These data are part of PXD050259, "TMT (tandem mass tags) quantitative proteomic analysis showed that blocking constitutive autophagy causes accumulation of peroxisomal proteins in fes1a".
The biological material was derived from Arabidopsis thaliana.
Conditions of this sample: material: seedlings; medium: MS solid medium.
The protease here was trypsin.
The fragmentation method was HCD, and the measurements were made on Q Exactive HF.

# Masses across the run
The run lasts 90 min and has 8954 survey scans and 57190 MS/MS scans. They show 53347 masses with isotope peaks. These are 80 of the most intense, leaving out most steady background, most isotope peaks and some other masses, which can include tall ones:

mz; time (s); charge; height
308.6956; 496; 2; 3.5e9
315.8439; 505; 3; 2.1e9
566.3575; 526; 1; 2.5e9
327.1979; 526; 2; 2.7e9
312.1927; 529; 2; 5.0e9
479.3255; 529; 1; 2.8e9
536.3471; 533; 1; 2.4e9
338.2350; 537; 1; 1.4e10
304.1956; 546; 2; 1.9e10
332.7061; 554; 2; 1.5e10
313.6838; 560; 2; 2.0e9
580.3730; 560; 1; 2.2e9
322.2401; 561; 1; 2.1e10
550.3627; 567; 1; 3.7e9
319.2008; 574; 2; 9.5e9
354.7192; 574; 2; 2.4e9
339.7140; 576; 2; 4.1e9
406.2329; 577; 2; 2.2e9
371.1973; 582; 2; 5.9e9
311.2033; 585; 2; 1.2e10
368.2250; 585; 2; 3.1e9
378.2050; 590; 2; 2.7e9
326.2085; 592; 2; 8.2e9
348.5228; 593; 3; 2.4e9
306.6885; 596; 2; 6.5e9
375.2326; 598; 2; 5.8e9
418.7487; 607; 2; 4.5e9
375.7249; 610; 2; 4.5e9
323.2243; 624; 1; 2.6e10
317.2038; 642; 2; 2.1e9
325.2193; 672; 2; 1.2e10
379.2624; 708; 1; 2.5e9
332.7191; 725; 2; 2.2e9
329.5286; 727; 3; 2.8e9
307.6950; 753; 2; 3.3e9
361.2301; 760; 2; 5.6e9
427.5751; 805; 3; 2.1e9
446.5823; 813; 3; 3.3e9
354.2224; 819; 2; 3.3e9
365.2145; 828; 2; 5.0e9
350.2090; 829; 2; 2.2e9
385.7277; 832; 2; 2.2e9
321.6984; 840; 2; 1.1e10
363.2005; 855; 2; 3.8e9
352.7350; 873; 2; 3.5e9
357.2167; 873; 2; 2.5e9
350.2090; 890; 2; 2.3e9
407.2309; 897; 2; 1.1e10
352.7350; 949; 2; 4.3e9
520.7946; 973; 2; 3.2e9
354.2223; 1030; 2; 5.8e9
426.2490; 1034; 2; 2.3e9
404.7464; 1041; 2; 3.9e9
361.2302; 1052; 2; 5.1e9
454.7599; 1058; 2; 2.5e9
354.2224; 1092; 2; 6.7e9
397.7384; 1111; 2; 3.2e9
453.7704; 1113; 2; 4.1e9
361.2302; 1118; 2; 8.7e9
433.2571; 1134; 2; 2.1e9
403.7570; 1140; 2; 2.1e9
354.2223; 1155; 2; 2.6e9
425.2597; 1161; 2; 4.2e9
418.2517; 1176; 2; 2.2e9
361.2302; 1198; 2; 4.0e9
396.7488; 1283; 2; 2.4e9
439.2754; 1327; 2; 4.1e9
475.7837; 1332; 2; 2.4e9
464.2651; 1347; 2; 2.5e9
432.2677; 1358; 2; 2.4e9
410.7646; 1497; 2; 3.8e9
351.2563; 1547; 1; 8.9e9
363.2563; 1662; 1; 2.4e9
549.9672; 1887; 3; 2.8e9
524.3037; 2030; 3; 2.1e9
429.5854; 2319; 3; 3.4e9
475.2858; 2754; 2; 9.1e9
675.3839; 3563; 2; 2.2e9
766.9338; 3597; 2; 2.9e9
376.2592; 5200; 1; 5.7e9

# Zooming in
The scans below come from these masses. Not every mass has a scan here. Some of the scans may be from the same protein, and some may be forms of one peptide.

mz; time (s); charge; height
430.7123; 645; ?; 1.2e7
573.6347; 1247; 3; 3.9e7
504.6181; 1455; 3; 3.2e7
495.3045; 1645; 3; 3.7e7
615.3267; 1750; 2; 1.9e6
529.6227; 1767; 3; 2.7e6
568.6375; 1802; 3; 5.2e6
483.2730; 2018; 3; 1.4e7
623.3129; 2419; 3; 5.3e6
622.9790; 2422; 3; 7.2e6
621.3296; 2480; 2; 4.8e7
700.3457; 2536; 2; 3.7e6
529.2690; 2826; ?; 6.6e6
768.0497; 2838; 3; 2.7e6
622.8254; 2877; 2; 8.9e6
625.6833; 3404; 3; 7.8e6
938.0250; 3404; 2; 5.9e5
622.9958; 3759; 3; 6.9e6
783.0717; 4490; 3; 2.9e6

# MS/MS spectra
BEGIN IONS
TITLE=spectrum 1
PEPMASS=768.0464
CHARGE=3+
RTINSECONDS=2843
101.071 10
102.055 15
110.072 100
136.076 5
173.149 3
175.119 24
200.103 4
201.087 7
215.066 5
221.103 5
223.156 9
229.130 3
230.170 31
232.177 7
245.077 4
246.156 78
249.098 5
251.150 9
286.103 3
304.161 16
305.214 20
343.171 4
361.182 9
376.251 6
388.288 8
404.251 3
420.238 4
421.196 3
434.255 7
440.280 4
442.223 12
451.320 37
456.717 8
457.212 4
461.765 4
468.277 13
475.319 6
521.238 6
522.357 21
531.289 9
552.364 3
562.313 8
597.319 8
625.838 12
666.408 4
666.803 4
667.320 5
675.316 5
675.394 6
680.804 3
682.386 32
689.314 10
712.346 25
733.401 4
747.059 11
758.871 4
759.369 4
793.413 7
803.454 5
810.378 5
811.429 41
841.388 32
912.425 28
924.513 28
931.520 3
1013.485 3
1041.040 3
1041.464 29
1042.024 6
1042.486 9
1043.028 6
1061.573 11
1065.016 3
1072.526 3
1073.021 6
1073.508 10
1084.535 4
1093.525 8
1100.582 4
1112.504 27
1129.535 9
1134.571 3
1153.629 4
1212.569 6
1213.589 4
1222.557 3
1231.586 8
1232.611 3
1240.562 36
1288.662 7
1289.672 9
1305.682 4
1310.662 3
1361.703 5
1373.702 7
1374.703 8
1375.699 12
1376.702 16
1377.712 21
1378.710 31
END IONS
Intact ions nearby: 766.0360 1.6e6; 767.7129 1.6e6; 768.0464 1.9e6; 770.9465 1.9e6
Candidate: [TMTpro]-YEDEAEAQHLEC[Carbamidomethyl]AK[TMTpro] via the M+1 peak, 0.99
Ion assignments:
mz,ion
451.32,y(1)
522.36,y(2)
682.39,y(3)
811.43,y(4)
924.51,y(5)
1061.57,y(6)
531.29,y(6)(2+)
468.28,b(1)
597.32,b(2)
712.35,b(3)
841.39,b(4)
912.43,b(5)
1041.46,b(6)
1112.50,b(7)
1240.56,b(8)
689.31,b(9)(2+)
810.38,b(11)(2+)
793.41,y(4)-H2O
1222.56,b(8)-H2O
680.80,b(9)-NH3(2+)
440.28,a(1)
1212.57,a(8)
200.10,AQ internal
201.09,EA internal
223.16,HL-CO internal
245.08,ED internal
251.15,HL internal
101.07,imm Q
102.06,imm E
110.07,imm H
136.08,imm Y
305.21,intact tag

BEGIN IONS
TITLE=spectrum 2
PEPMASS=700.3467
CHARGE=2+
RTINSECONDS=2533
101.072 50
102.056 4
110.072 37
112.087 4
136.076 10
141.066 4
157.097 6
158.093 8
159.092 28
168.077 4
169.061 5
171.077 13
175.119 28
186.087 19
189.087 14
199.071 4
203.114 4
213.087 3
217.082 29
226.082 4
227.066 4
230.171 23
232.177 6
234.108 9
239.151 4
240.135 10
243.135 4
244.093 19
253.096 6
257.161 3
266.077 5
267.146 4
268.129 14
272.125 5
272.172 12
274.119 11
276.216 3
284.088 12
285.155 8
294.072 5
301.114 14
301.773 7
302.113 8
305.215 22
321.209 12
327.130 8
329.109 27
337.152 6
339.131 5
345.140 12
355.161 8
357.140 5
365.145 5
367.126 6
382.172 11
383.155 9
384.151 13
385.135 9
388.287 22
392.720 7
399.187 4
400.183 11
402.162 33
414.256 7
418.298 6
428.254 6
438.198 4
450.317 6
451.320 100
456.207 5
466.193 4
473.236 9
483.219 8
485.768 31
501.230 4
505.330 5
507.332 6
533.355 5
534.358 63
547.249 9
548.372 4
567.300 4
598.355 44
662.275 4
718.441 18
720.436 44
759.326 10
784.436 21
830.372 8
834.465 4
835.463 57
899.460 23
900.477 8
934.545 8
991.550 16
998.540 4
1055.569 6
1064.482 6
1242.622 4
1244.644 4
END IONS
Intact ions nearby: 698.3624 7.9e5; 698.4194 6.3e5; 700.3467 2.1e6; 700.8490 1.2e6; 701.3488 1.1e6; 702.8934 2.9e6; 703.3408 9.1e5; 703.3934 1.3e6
Candidate: TDQGVDWM[Oxidation]K[TMTpro], 0.99
Ion assignments:
mz,ion
451.32,y(1)
598.36,y(2)
784.44,y(3)
899.46,y(4)
217.08,b(2)
345.14,b(3)
402.16,b(4)
501.23,b(5)
534.36,y(2)-CH4SO
720.44,y(3)-CH4SO
835.46,y(4)-CH4SO
991.55,y(6)-CH4SO
199.07,b(2)-H2O
327.13,b(3)-H2O
384.15,b(4)-H2O
385.14,b(4)-NH3
483.22,b(5)-H2O
189.09,a(2)
473.24,a(5)
272.13,GVD internal
285.16,QGV internal
301.11,DQG internal
400.18,DQGV internal
101.07,imm Q
159.09,imm W
305.22,intact tag

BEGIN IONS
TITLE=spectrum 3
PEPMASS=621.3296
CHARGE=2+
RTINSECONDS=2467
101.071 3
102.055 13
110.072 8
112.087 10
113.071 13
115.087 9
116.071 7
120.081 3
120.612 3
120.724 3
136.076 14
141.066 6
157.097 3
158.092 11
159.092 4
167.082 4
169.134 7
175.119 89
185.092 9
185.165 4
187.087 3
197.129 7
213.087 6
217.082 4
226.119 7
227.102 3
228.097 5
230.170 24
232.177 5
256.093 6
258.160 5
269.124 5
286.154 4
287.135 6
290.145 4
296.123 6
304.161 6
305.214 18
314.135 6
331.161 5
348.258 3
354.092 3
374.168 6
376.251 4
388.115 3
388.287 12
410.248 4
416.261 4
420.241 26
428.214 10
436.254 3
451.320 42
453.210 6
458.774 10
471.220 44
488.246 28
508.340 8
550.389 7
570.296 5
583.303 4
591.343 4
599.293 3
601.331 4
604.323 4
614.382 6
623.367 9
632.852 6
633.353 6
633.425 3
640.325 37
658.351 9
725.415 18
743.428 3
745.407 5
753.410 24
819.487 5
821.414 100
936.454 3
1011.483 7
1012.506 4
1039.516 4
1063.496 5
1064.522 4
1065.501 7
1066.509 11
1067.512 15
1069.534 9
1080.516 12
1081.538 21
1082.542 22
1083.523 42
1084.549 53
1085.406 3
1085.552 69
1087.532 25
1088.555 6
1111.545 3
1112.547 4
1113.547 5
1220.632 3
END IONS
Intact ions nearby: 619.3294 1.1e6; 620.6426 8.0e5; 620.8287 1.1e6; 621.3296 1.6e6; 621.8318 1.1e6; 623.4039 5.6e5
Candidate: [TMTpro]-DYGIPSER via the M+1 peak, 0.99
Ion assignments:
mz,ion
175.12,y(1)
304.16,y(2)
488.25,y(4)
601.33,y(5)
658.35,y(6)
821.41,y(7)
420.24,b(1)
583.30,b(2)
640.33,b(3)
753.41,b(4)
158.09,y(1)-NH3
286.15,y(2)-H2O
287.14,y(2)-NH3
374.17,y(3)-NH3
471.22,y(4)-NH3
725.42,a(4)
296.12,PSE-H2O internal
314.14,PSE internal
102.06,imm E
112.09,imm R-NH3
136.08,imm Y
305.21,intact tag

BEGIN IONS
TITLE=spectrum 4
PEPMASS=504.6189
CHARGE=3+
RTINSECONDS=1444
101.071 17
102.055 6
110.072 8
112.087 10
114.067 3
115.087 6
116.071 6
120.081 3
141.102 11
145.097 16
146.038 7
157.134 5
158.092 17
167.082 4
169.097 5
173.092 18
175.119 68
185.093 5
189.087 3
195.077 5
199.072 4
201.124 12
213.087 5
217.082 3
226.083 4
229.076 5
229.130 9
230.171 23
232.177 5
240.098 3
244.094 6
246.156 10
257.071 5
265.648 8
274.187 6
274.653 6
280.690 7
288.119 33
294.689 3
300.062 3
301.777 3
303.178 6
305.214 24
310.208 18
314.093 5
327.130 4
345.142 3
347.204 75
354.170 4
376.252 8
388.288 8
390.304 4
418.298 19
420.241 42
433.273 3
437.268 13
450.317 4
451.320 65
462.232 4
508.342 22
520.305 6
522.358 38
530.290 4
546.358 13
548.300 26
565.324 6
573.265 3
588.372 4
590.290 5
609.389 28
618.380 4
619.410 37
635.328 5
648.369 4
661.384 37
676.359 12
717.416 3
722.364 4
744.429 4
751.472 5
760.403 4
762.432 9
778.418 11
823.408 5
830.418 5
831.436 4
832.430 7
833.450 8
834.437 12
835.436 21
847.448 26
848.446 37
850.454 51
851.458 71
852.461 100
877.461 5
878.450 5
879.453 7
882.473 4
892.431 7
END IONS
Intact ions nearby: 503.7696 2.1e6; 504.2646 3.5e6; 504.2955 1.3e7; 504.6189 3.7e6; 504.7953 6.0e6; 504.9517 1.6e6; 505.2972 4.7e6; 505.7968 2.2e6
Candidate: [TMTpro]-DQQTDPAK[TMTpro] via the M+1 peak, 0.99
Ion assignments:
mz,ion
451.32,y(1)
522.36,y(2)
619.41,y(3)
310.21,y(3)(2+)
420.24,b(1)
548.30,b(2)
676.36,b(3)
892.43,b(5)
717.42,y(4)-NH3
530.29,b(2)-H2O
520.31,a(2)
648.37,a(3)
101.07,imm Q
305.21,intact tag

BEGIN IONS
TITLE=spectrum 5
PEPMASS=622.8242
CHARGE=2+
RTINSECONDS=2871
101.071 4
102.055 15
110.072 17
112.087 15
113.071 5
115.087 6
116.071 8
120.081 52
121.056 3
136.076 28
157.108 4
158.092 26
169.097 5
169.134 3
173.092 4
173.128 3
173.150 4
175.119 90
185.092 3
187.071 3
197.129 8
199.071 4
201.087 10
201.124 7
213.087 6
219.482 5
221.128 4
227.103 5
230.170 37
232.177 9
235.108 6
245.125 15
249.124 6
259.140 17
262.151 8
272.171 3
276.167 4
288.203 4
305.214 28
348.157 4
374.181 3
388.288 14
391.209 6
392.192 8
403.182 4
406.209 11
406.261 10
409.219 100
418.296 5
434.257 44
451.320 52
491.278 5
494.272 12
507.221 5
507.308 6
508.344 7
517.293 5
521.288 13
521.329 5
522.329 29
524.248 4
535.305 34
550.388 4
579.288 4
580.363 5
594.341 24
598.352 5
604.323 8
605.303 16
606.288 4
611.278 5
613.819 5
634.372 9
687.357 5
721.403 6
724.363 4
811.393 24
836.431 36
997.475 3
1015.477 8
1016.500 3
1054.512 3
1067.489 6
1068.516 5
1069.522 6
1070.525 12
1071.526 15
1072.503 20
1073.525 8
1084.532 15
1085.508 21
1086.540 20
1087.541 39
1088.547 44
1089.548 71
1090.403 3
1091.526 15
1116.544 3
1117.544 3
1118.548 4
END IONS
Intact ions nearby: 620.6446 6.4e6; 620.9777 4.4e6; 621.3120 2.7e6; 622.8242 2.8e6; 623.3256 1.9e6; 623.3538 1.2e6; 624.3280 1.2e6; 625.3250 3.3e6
Candidate: [TMTpro]-ESLSDFSR, 0.99
Ion assignments:
mz,ion
175.12,y(1)
262.15,y(2)
409.22,y(3)
524.25,y(4)
611.28,y(5)
724.36,y(6)
811.39,y(7)
434.26,b(1)
521.29,b(2)
634.37,b(3)
721.40,b(4)
836.43,b(5)
1070.53,b(7)
157.11,y(1)-H2O
158.09,y(1)-NH3
245.13,y(2)-NH3
391.21,y(3)-H2O
392.19,y(3)-NH3
507.22,y(4)-NH3
406.26,a(1)
613.82,parent-H2O(2+)
403.18,SLSD internal
102.06,imm E
112.09,imm R-NH3
120.08,imm F
305.21,intact tag
1071.53,b(7)+i

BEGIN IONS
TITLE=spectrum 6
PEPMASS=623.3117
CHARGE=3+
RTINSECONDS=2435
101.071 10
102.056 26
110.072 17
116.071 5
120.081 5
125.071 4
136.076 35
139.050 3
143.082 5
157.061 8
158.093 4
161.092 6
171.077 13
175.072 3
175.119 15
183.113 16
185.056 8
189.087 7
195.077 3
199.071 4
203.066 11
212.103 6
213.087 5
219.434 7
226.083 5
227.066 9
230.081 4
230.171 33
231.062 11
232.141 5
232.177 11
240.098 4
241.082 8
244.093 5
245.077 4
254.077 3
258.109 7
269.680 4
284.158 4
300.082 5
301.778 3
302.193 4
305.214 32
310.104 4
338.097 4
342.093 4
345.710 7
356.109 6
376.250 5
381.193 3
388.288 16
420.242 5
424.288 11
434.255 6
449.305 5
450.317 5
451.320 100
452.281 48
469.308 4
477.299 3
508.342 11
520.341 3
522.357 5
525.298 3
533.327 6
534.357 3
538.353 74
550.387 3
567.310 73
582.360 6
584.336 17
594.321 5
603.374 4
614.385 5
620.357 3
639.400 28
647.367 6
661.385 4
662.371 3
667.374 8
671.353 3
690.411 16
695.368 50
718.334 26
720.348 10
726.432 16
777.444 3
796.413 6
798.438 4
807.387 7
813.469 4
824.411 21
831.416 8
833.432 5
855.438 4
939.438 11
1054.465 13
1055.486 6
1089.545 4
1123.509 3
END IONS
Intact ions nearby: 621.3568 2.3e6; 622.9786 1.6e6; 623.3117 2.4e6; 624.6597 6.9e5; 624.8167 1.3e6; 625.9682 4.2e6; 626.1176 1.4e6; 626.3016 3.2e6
Candidate: [TMTpro]-FDQEDDSSTSK[TMTpro] via the M+1 peak, 0.99
Ion assignments:
mz,ion
451.32,y(1)
538.35,y(2)
269.68,y(2)(2+)
639.40,y(3)
726.43,y(4)
813.47,y(5)
452.28,b(1)
567.31,b(2)
695.37,b(3)
824.41,b(4)
939.44,b(5)
1054.47,b(6)
520.34,y(2)-H2O
807.39,b(4)-NH3
424.29,a(1)
667.37,a(3)
796.41,a(4)
157.06,SS-H2O internal
161.09,ST-CO internal
171.08,ST-H2O internal
175.07,SS internal
185.06,DS-H2O internal
189.09,ST internal
203.07,DS internal
227.07,ED-H2O internal
231.06,DD internal
240.10,QE-H2O internal
244.09,DQ internal
245.08,ED internal
258.11,QE internal
101.07,imm Q
102.06,imm E
120.08,imm F
305.21,intact tag

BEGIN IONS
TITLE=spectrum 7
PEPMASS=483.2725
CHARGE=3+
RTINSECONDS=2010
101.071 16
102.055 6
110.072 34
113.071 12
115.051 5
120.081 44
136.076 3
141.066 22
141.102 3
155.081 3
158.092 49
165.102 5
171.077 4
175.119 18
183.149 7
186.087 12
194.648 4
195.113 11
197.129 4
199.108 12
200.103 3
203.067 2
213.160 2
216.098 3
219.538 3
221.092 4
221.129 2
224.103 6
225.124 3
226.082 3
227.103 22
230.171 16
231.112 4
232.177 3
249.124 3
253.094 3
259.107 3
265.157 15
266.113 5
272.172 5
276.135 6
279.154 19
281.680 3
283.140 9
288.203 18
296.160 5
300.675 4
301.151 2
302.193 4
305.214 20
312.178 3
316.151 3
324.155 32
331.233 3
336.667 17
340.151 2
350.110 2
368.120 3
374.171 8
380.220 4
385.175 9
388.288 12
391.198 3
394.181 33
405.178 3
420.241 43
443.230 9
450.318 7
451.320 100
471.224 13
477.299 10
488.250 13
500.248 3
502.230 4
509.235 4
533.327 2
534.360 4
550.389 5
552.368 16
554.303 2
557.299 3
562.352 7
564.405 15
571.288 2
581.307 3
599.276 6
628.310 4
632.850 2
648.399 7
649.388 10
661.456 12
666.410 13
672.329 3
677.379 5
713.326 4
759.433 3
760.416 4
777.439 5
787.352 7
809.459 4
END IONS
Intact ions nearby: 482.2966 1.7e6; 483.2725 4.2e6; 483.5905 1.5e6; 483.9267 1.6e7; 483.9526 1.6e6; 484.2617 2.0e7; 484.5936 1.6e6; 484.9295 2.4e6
Candidate: [TMTpro]-DHDDPLK[TMTpro], 0.98
Ion assignments:
mz,ion
451.32,y(1)
564.41,y(2)
661.46,y(3)
331.23,y(3)(2+)
420.24,b(1)
557.30,b(2)
279.15,b(2)(2+)
672.33,b(3)
336.67,b(3)(2+)
787.35,b(4)
394.18,b(4)(2+)
385.18,b(4)-H2O(2+)
368.12,HDD internal
110.07,imm H
305.21,intact tag

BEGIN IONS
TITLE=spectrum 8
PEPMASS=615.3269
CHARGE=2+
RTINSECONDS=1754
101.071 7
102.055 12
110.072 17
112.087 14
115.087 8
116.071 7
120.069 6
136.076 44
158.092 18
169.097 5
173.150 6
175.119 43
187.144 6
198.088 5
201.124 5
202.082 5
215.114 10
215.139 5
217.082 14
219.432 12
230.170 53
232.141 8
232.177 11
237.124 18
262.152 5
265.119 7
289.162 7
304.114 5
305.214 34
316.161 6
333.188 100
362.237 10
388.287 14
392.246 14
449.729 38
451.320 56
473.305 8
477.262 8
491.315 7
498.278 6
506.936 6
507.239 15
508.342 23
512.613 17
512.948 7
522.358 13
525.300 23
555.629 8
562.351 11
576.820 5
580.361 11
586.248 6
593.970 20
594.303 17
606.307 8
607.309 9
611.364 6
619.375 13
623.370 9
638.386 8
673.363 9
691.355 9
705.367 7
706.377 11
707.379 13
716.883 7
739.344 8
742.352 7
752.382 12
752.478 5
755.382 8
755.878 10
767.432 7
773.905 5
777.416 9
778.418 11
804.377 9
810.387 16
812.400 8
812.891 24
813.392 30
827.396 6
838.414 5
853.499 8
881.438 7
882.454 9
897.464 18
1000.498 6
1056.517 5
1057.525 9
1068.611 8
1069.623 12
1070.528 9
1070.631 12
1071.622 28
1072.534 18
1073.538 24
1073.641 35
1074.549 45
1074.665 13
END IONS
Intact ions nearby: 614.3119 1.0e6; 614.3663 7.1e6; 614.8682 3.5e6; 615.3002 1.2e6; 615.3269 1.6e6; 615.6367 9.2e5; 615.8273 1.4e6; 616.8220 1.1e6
Candidate: [TMTpro]-SVAGYDTGR, 0.99
Ion assignments:
mz,ion
175.12,y(1)
232.14,y(2)
333.19,y(3)
739.34,y(7)
838.41,y(8)
392.25,b(1)
491.32,b(2)
562.35,b(3)
619.38,b(4)
897.46,b(6)
158.09,y(1)-NH3
215.11,y(2)-NH3
316.16,y(3)-NH3
473.31,b(2)-H2O
112.09,imm R-NH3
136.08,imm Y
305.21,intact tag

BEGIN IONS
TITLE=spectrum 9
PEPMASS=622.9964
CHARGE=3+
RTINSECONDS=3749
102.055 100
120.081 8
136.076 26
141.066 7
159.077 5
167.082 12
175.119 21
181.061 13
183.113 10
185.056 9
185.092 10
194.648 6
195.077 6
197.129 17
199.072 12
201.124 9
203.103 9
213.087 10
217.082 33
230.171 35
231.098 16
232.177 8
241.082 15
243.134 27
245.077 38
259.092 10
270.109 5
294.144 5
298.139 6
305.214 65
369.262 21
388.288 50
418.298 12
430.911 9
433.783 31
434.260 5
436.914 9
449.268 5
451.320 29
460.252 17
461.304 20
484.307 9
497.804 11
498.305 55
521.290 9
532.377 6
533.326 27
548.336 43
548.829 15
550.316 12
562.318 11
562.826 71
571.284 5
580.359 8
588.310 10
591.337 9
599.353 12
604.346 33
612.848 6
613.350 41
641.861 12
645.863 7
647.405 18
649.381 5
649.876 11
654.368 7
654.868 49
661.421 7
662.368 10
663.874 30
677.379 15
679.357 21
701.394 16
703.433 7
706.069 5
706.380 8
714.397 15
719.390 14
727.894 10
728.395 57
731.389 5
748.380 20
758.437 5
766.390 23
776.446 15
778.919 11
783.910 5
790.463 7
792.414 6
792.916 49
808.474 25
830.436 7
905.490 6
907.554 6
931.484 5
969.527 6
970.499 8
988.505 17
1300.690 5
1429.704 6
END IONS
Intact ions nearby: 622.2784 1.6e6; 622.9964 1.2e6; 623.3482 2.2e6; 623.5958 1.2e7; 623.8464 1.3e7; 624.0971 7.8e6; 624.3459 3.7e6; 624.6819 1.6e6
Candidate: [TMTpro]-SGTESLGTELQGIDR, 0.90
Ion assignments:
mz,ion
175.12,y(1)
460.25,y(4)
588.31,y(5)
701.39,y(6)
830.44,y(7)
931.48,y(8)
988.51,y(9)
449.27,b(2)
550.32,b(3)
679.36,b(4)
766.39,b(5)
571.28,y(5)-NH3
970.50,y(9)-H2O
748.38,b(5)-H2O
102.06,imm E
305.21,intact tag

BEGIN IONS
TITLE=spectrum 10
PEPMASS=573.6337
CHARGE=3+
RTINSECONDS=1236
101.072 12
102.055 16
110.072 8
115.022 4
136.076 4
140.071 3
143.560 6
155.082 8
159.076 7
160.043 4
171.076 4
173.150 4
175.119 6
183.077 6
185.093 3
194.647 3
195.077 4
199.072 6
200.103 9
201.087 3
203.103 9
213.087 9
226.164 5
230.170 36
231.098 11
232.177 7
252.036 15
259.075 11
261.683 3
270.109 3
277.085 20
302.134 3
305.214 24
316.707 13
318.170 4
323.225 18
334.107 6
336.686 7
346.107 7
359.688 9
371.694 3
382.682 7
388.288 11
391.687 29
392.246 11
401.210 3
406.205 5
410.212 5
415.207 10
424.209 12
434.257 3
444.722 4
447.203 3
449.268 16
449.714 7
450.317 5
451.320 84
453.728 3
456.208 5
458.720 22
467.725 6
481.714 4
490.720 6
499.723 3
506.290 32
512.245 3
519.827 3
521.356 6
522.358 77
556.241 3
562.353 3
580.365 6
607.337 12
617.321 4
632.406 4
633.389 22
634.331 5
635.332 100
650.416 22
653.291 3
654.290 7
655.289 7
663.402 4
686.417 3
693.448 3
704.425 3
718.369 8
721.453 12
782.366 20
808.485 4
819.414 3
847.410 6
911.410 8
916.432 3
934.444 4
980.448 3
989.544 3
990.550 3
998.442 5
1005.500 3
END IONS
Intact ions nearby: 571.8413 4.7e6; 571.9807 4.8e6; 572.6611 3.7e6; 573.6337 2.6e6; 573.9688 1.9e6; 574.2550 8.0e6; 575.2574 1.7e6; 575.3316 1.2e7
Candidate: [TMTpro]-SGGEM[Oxidation]ESAQAK[TMTpro], 0.99
Ion assignments:
mz,ion
451.32,y(1)
226.16,y(1)(2+)
522.36,y(2)
261.68,y(2)(2+)
650.42,y(3)
721.45,y(4)
808.49,y(5)
392.25,b(1)
449.27,b(2)
506.29,b(3)
635.33,b(4)
782.37,b(5)
911.41,b(6)
998.44,b(7)
632.41,y(3)-H2O
633.39,y(3)-NH3
704.43,y(4)-NH3
617.32,b(4)-H2O
718.37,b(5)-CH4SO
847.41,b(6)-CH4SO
934.44,b(7)-CH4SO
607.34,a(4)
159.08,SA internal
200.10,AQ internal
259.08,EM[Oxidation]-H2O internal
277.09,EM[Oxidation] internal
334.11,GEM[Oxidation] internal
101.07,imm Q
102.06,imm E
305.21,intact tag

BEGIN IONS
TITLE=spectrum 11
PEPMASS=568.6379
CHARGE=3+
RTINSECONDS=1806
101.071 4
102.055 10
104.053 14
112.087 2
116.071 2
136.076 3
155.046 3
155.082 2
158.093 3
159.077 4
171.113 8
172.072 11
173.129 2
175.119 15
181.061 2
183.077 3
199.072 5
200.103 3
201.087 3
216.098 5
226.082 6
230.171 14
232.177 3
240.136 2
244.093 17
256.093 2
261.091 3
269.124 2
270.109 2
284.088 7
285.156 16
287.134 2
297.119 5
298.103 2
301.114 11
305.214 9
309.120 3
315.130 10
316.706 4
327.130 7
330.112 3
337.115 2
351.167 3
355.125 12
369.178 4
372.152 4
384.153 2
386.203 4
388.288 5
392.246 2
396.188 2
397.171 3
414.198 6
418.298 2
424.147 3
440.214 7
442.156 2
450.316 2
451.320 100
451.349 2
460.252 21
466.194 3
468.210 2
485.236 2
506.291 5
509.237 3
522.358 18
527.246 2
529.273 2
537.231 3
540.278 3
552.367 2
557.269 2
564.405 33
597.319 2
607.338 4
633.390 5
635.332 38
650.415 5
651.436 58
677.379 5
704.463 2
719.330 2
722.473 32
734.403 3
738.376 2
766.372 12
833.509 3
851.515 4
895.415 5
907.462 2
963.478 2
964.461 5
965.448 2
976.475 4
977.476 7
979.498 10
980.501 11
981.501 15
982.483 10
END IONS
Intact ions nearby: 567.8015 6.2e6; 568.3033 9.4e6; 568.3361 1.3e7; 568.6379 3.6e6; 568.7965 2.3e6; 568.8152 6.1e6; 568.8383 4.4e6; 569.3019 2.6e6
Candidate: [TMTpro]-SGGEMESAQAK[TMTpro] via the M+1 peak, 0.99
Ion assignments:
mz,ion
451.32,y(1)
522.36,y(2)
650.42,y(3)
392.25,b(1)
506.29,b(3)
635.33,b(4)
766.37,b(5)
895.42,b(6)
633.39,y(3)-NH3
607.34,a(4)
738.38,a(5)
226.08,GGE-H2O internal
244.09,GGE internal
269.12,SAQ-H2O internal
287.13,SAQ internal
101.07,imm Q
102.06,imm E
104.05,imm M
305.21,intact tag

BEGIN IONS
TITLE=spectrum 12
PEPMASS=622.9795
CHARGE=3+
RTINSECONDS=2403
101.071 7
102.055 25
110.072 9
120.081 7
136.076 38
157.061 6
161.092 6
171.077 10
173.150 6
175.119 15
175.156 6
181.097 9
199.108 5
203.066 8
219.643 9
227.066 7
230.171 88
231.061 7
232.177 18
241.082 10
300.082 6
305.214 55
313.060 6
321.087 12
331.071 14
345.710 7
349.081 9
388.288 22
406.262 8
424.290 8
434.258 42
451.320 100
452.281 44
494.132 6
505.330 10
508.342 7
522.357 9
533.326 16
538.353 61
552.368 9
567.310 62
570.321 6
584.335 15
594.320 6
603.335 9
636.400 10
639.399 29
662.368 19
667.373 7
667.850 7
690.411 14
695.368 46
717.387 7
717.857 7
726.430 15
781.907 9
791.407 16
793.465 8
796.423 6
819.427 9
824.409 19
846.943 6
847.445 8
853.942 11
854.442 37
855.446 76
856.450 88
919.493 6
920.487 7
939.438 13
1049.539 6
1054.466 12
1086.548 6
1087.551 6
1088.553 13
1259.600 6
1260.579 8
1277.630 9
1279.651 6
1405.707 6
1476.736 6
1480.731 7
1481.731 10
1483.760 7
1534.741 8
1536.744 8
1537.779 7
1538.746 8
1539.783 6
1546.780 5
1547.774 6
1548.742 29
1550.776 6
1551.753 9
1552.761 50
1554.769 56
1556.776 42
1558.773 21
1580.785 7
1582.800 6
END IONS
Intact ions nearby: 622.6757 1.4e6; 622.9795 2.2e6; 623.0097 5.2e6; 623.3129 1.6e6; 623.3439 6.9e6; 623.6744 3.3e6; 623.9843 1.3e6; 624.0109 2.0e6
Candidate: [TMTpro]-FDQEDDSSTSK[TMTpro], 0.99
Ion assignments:
mz,ion
451.32,y(1)
538.35,y(2)
639.40,y(3)
726.43,y(4)
452.28,b(1)
567.31,b(2)
695.37,b(3)
824.41,b(4)
939.44,b(5)
1054.47,b(6)
424.29,a(1)
667.37,a(3)
101.07,imm Q
102.06,imm E
120.08,imm F
305.21,intact tag

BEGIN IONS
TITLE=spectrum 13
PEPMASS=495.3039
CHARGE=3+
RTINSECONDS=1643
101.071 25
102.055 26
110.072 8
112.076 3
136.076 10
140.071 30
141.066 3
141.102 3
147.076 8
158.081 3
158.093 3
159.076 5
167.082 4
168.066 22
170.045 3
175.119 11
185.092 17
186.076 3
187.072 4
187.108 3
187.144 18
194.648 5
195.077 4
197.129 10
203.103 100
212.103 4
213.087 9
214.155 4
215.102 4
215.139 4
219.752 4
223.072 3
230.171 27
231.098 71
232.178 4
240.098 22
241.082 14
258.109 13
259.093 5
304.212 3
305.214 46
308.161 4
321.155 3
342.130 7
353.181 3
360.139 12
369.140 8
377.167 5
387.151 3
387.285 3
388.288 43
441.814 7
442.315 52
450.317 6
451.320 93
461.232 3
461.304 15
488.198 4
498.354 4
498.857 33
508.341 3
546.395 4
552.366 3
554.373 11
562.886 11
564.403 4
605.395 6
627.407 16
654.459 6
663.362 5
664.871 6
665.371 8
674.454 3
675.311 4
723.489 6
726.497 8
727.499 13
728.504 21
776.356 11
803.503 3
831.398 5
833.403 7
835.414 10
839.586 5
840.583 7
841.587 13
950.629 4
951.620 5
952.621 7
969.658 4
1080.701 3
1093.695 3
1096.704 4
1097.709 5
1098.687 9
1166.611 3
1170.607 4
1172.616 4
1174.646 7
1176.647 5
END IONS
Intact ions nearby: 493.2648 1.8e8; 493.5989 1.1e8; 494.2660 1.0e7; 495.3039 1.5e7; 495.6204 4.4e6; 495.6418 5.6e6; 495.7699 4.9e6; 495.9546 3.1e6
Candidate: TEEQLK[TMTpro]K[TMTpro], 0.98
Ion assignments:
mz,ion
451.32,y(1)
442.32,y(2)(2+)
498.86,y(3)(2+)
562.89,y(4)(2+)
627.41,y(5)(2+)
231.10,b(2)
360.14,b(3)
488.20,b(4)
554.37,y(4)-NH3(2+)
213.09,b(2)-H2O
342.13,b(3)-H2O
203.10,a(2)
369.14,EEQ-H2O internal
387.15,EEQ internal
674.45,QLK[TMTpro] internal
101.07,imm Q
102.06,imm E
305.21,intact tag

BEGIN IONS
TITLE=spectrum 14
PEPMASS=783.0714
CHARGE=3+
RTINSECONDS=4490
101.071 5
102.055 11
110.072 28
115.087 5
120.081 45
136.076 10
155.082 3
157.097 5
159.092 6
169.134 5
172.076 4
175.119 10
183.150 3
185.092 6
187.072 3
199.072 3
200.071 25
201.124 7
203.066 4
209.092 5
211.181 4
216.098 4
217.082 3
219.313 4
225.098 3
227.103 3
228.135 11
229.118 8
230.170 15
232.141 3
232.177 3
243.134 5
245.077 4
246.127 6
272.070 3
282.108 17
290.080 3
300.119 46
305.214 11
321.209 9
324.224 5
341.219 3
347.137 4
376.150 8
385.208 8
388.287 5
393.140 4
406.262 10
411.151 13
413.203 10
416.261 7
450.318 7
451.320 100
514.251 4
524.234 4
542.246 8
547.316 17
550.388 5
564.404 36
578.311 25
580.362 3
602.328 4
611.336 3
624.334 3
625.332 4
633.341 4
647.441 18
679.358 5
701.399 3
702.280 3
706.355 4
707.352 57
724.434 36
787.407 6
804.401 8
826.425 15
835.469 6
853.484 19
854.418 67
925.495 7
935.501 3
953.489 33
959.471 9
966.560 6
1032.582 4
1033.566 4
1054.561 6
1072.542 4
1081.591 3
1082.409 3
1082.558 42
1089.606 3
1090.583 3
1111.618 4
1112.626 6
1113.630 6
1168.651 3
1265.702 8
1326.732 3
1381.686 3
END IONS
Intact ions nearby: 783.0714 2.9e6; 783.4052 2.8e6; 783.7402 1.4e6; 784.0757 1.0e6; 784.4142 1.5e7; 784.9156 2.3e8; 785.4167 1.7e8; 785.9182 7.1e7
Candidate: [TMTpro]-TGDEFVEPSDLEC[Carbamidomethyl]LK[TMTpro], 0.99
Ion assignments:
mz,ion
451.32,y(1)
564.40,y(2)
724.43,y(3)
853.48,y(4)
966.56,y(5)
1081.59,y(6)
633.34,y(8)(2+)
406.26,b(1)
578.31,b(3)
707.35,b(4)
854.42,b(5)
953.49,b(6)
835.47,y(4)-H2O
624.33,y(8)-H2O(2+)
679.36,a(4)
826.43,a(5)
925.50,a(6)
157.10,PS-CO internal
185.09,PS internal
201.12,VE-CO internal
203.07,SD internal
209.09,EP-H2O internal
217.08,DE-CO internal
227.10,EP internal
229.12,VE internal
243.13,LE internal
245.08,DE internal
272.07,EC[Carbamidomethyl]-H2O internal
282.11,PSD-H2O internal
290.08,EC[Carbamidomethyl] internal
300.12,PSD internal
413.20,VEPS internal
542.25,PSDLE internal
702.28,PSDLEC[Carbamidomethyl] internal
102.06,imm E
120.08,imm F
305.21,intact tag

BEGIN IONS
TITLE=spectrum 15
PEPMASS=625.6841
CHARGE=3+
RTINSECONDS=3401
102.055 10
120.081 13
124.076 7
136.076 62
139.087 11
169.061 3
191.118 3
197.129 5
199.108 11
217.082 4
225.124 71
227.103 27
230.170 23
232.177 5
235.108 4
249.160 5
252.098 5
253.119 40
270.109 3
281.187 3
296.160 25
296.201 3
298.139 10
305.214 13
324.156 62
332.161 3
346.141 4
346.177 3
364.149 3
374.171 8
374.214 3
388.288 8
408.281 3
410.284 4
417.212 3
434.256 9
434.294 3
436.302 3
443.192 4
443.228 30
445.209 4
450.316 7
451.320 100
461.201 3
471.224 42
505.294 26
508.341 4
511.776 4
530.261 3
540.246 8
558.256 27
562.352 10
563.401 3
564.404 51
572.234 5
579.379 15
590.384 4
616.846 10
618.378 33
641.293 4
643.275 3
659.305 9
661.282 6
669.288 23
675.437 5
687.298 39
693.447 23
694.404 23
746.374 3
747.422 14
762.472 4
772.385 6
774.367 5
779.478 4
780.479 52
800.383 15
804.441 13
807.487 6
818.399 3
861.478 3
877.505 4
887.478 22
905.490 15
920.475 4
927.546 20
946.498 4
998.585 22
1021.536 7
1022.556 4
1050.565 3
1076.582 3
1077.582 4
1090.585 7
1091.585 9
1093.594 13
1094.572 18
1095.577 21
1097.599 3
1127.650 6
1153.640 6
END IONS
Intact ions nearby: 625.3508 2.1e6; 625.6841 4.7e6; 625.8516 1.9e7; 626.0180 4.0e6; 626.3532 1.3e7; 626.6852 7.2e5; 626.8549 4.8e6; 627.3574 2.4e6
Candidate: [TMTpro]-EAIEGTYIDQK[TMTpro], 0.99
Ion assignments:
mz,ion
451.32,y(1)
579.38,y(2)
694.40,y(3)
807.49,y(4)
434.26,b(1)
505.29,b(2)
618.38,b(3)
747.42,b(4)
804.44,b(5)
905.49,b(6)
434.29,y(1)-NH3
562.35,y(2)-NH3
887.48,b(6)-H2O
590.38,a(3)
102.06,imm E
136.08,imm Y
305.21,intact tag

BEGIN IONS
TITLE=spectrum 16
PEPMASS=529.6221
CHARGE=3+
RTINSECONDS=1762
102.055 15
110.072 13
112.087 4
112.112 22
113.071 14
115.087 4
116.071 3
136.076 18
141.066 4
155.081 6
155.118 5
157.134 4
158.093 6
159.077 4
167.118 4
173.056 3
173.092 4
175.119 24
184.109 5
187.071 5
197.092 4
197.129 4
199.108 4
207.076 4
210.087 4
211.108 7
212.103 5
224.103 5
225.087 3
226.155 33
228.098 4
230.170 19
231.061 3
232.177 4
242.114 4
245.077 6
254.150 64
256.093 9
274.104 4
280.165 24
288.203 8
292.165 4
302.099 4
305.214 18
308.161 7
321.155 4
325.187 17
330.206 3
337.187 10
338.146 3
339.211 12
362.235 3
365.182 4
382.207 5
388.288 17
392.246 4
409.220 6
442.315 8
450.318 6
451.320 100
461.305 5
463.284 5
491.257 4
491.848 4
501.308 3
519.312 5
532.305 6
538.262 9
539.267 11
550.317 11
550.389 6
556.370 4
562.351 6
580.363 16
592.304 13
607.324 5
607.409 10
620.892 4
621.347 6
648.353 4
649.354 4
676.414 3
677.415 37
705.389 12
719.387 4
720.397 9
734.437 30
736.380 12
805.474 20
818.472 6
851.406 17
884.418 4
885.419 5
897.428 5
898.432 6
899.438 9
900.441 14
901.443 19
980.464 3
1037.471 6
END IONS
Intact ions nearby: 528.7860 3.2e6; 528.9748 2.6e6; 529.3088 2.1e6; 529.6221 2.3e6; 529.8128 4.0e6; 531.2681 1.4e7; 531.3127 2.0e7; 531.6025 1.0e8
Candidate: [TMTpro]-GTSADDEGVK[TMTpro], 0.99
Ion assignments:
mz,ion
451.32,y(1)
550.39,y(2)
607.41,y(3)
362.24,b(1)
463.28,b(2)
550.32,b(3)
621.35,b(4)
736.38,b(5)
851.41,b(6)
1037.47,b(8)
532.31,b(3)-H2O
102.06,imm E
305.21,intact tag

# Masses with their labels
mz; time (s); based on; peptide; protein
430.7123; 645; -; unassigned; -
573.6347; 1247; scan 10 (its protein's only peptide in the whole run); [TMTpro]-SGGEM[Oxidation]ESAQAK[TMTpro]; ACLB-1 (or a close relative) (rests on one peptide)
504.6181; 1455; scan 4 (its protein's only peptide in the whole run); [TMTpro]-DQQTDPAK[TMTpro] via the M+1 peak; DEGP2 (rests on one peptide)
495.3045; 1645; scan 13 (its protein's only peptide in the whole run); TEEQLK[TMTpro]K[TMTpro]; LPD2 (or a close relative) (rests on one peptide)
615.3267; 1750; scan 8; [TMTpro]-SVAGYDTGR; BGLU26
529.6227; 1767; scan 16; [TMTpro]-GTSADDEGVK[TMTpro]; VPS25
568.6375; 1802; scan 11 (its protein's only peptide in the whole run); [TMTpro]-SGGEMESAQAK[TMTpro] via the M+1 peak; ACLB-1 (or a close relative) (rests on one peptide)
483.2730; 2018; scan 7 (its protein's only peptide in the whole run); [TMTpro]-DHDDPLK[TMTpro]; LSM7 (rests on one peptide)
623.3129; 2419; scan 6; [TMTpro]-FDQEDDSSTSK[TMTpro] via the M+1 peak; BGLU26
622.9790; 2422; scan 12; [TMTpro]-FDQEDDSSTSK[TMTpro]; BGLU26
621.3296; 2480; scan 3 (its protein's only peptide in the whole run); [TMTpro]-DYGIPSER via the M+1 peak; DEGP2 (rests on one peptide)
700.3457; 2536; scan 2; TDQGVDWM[Oxidation]K[TMTpro]; BGLU26
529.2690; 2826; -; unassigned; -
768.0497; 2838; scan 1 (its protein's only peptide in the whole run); [TMTpro]-YEDEAEAQHLEC[Carbamidomethyl]AK[TMTpro] via the M+1 peak; PLDDELTA (rests on one peptide)
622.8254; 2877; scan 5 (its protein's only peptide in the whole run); [TMTpro]-ESLSDFSR; DEGP2 (rests on one peptide)
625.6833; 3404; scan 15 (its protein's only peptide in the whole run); [TMTpro]-EAIEGTYIDQK[TMTpro]; RPS11B (rests on one peptide)
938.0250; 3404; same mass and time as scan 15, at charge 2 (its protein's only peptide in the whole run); [TMTpro]-EAIEGTYIDQK[TMTpro]; RPS11B (rests on one peptide)
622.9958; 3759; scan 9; [TMTpro]-SGTESLGTELQGIDR; VPS25
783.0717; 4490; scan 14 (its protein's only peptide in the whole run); [TMTpro]-TGDEFVEPSDLEC[Carbamidomethyl]LK[TMTpro]; PLDDELTA (rests on one peptide)

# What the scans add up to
- Scans 1 and 14: 2 peptides of Phospholipase D delta (PLDDELTA, Q9C5Y0). These scans cover residues 547-560 and 786-800 of its 868 residues.
- Scans 2, 6, 8 and 12: 3 peptides of Beta-glucosidase 26, peroxisomal (BGLU26, O64883). These scans cover residues 188-196, 346-354 and 494-504 of its 560 residues.
- Scans 3, 4 and 5: 3 peptides of Protease Do-like 2, chloroplastic (DEGP2, O82261). These scans cover residues 93-108 and 560-567 of its 607 residues.
- Scans 9 and 16: 2 peptides of Vacuolar protein sorting-associated protein 25 (VPS25, Q8VZC9). These scans cover residues 132-146 and 167-176 of its 179 residues.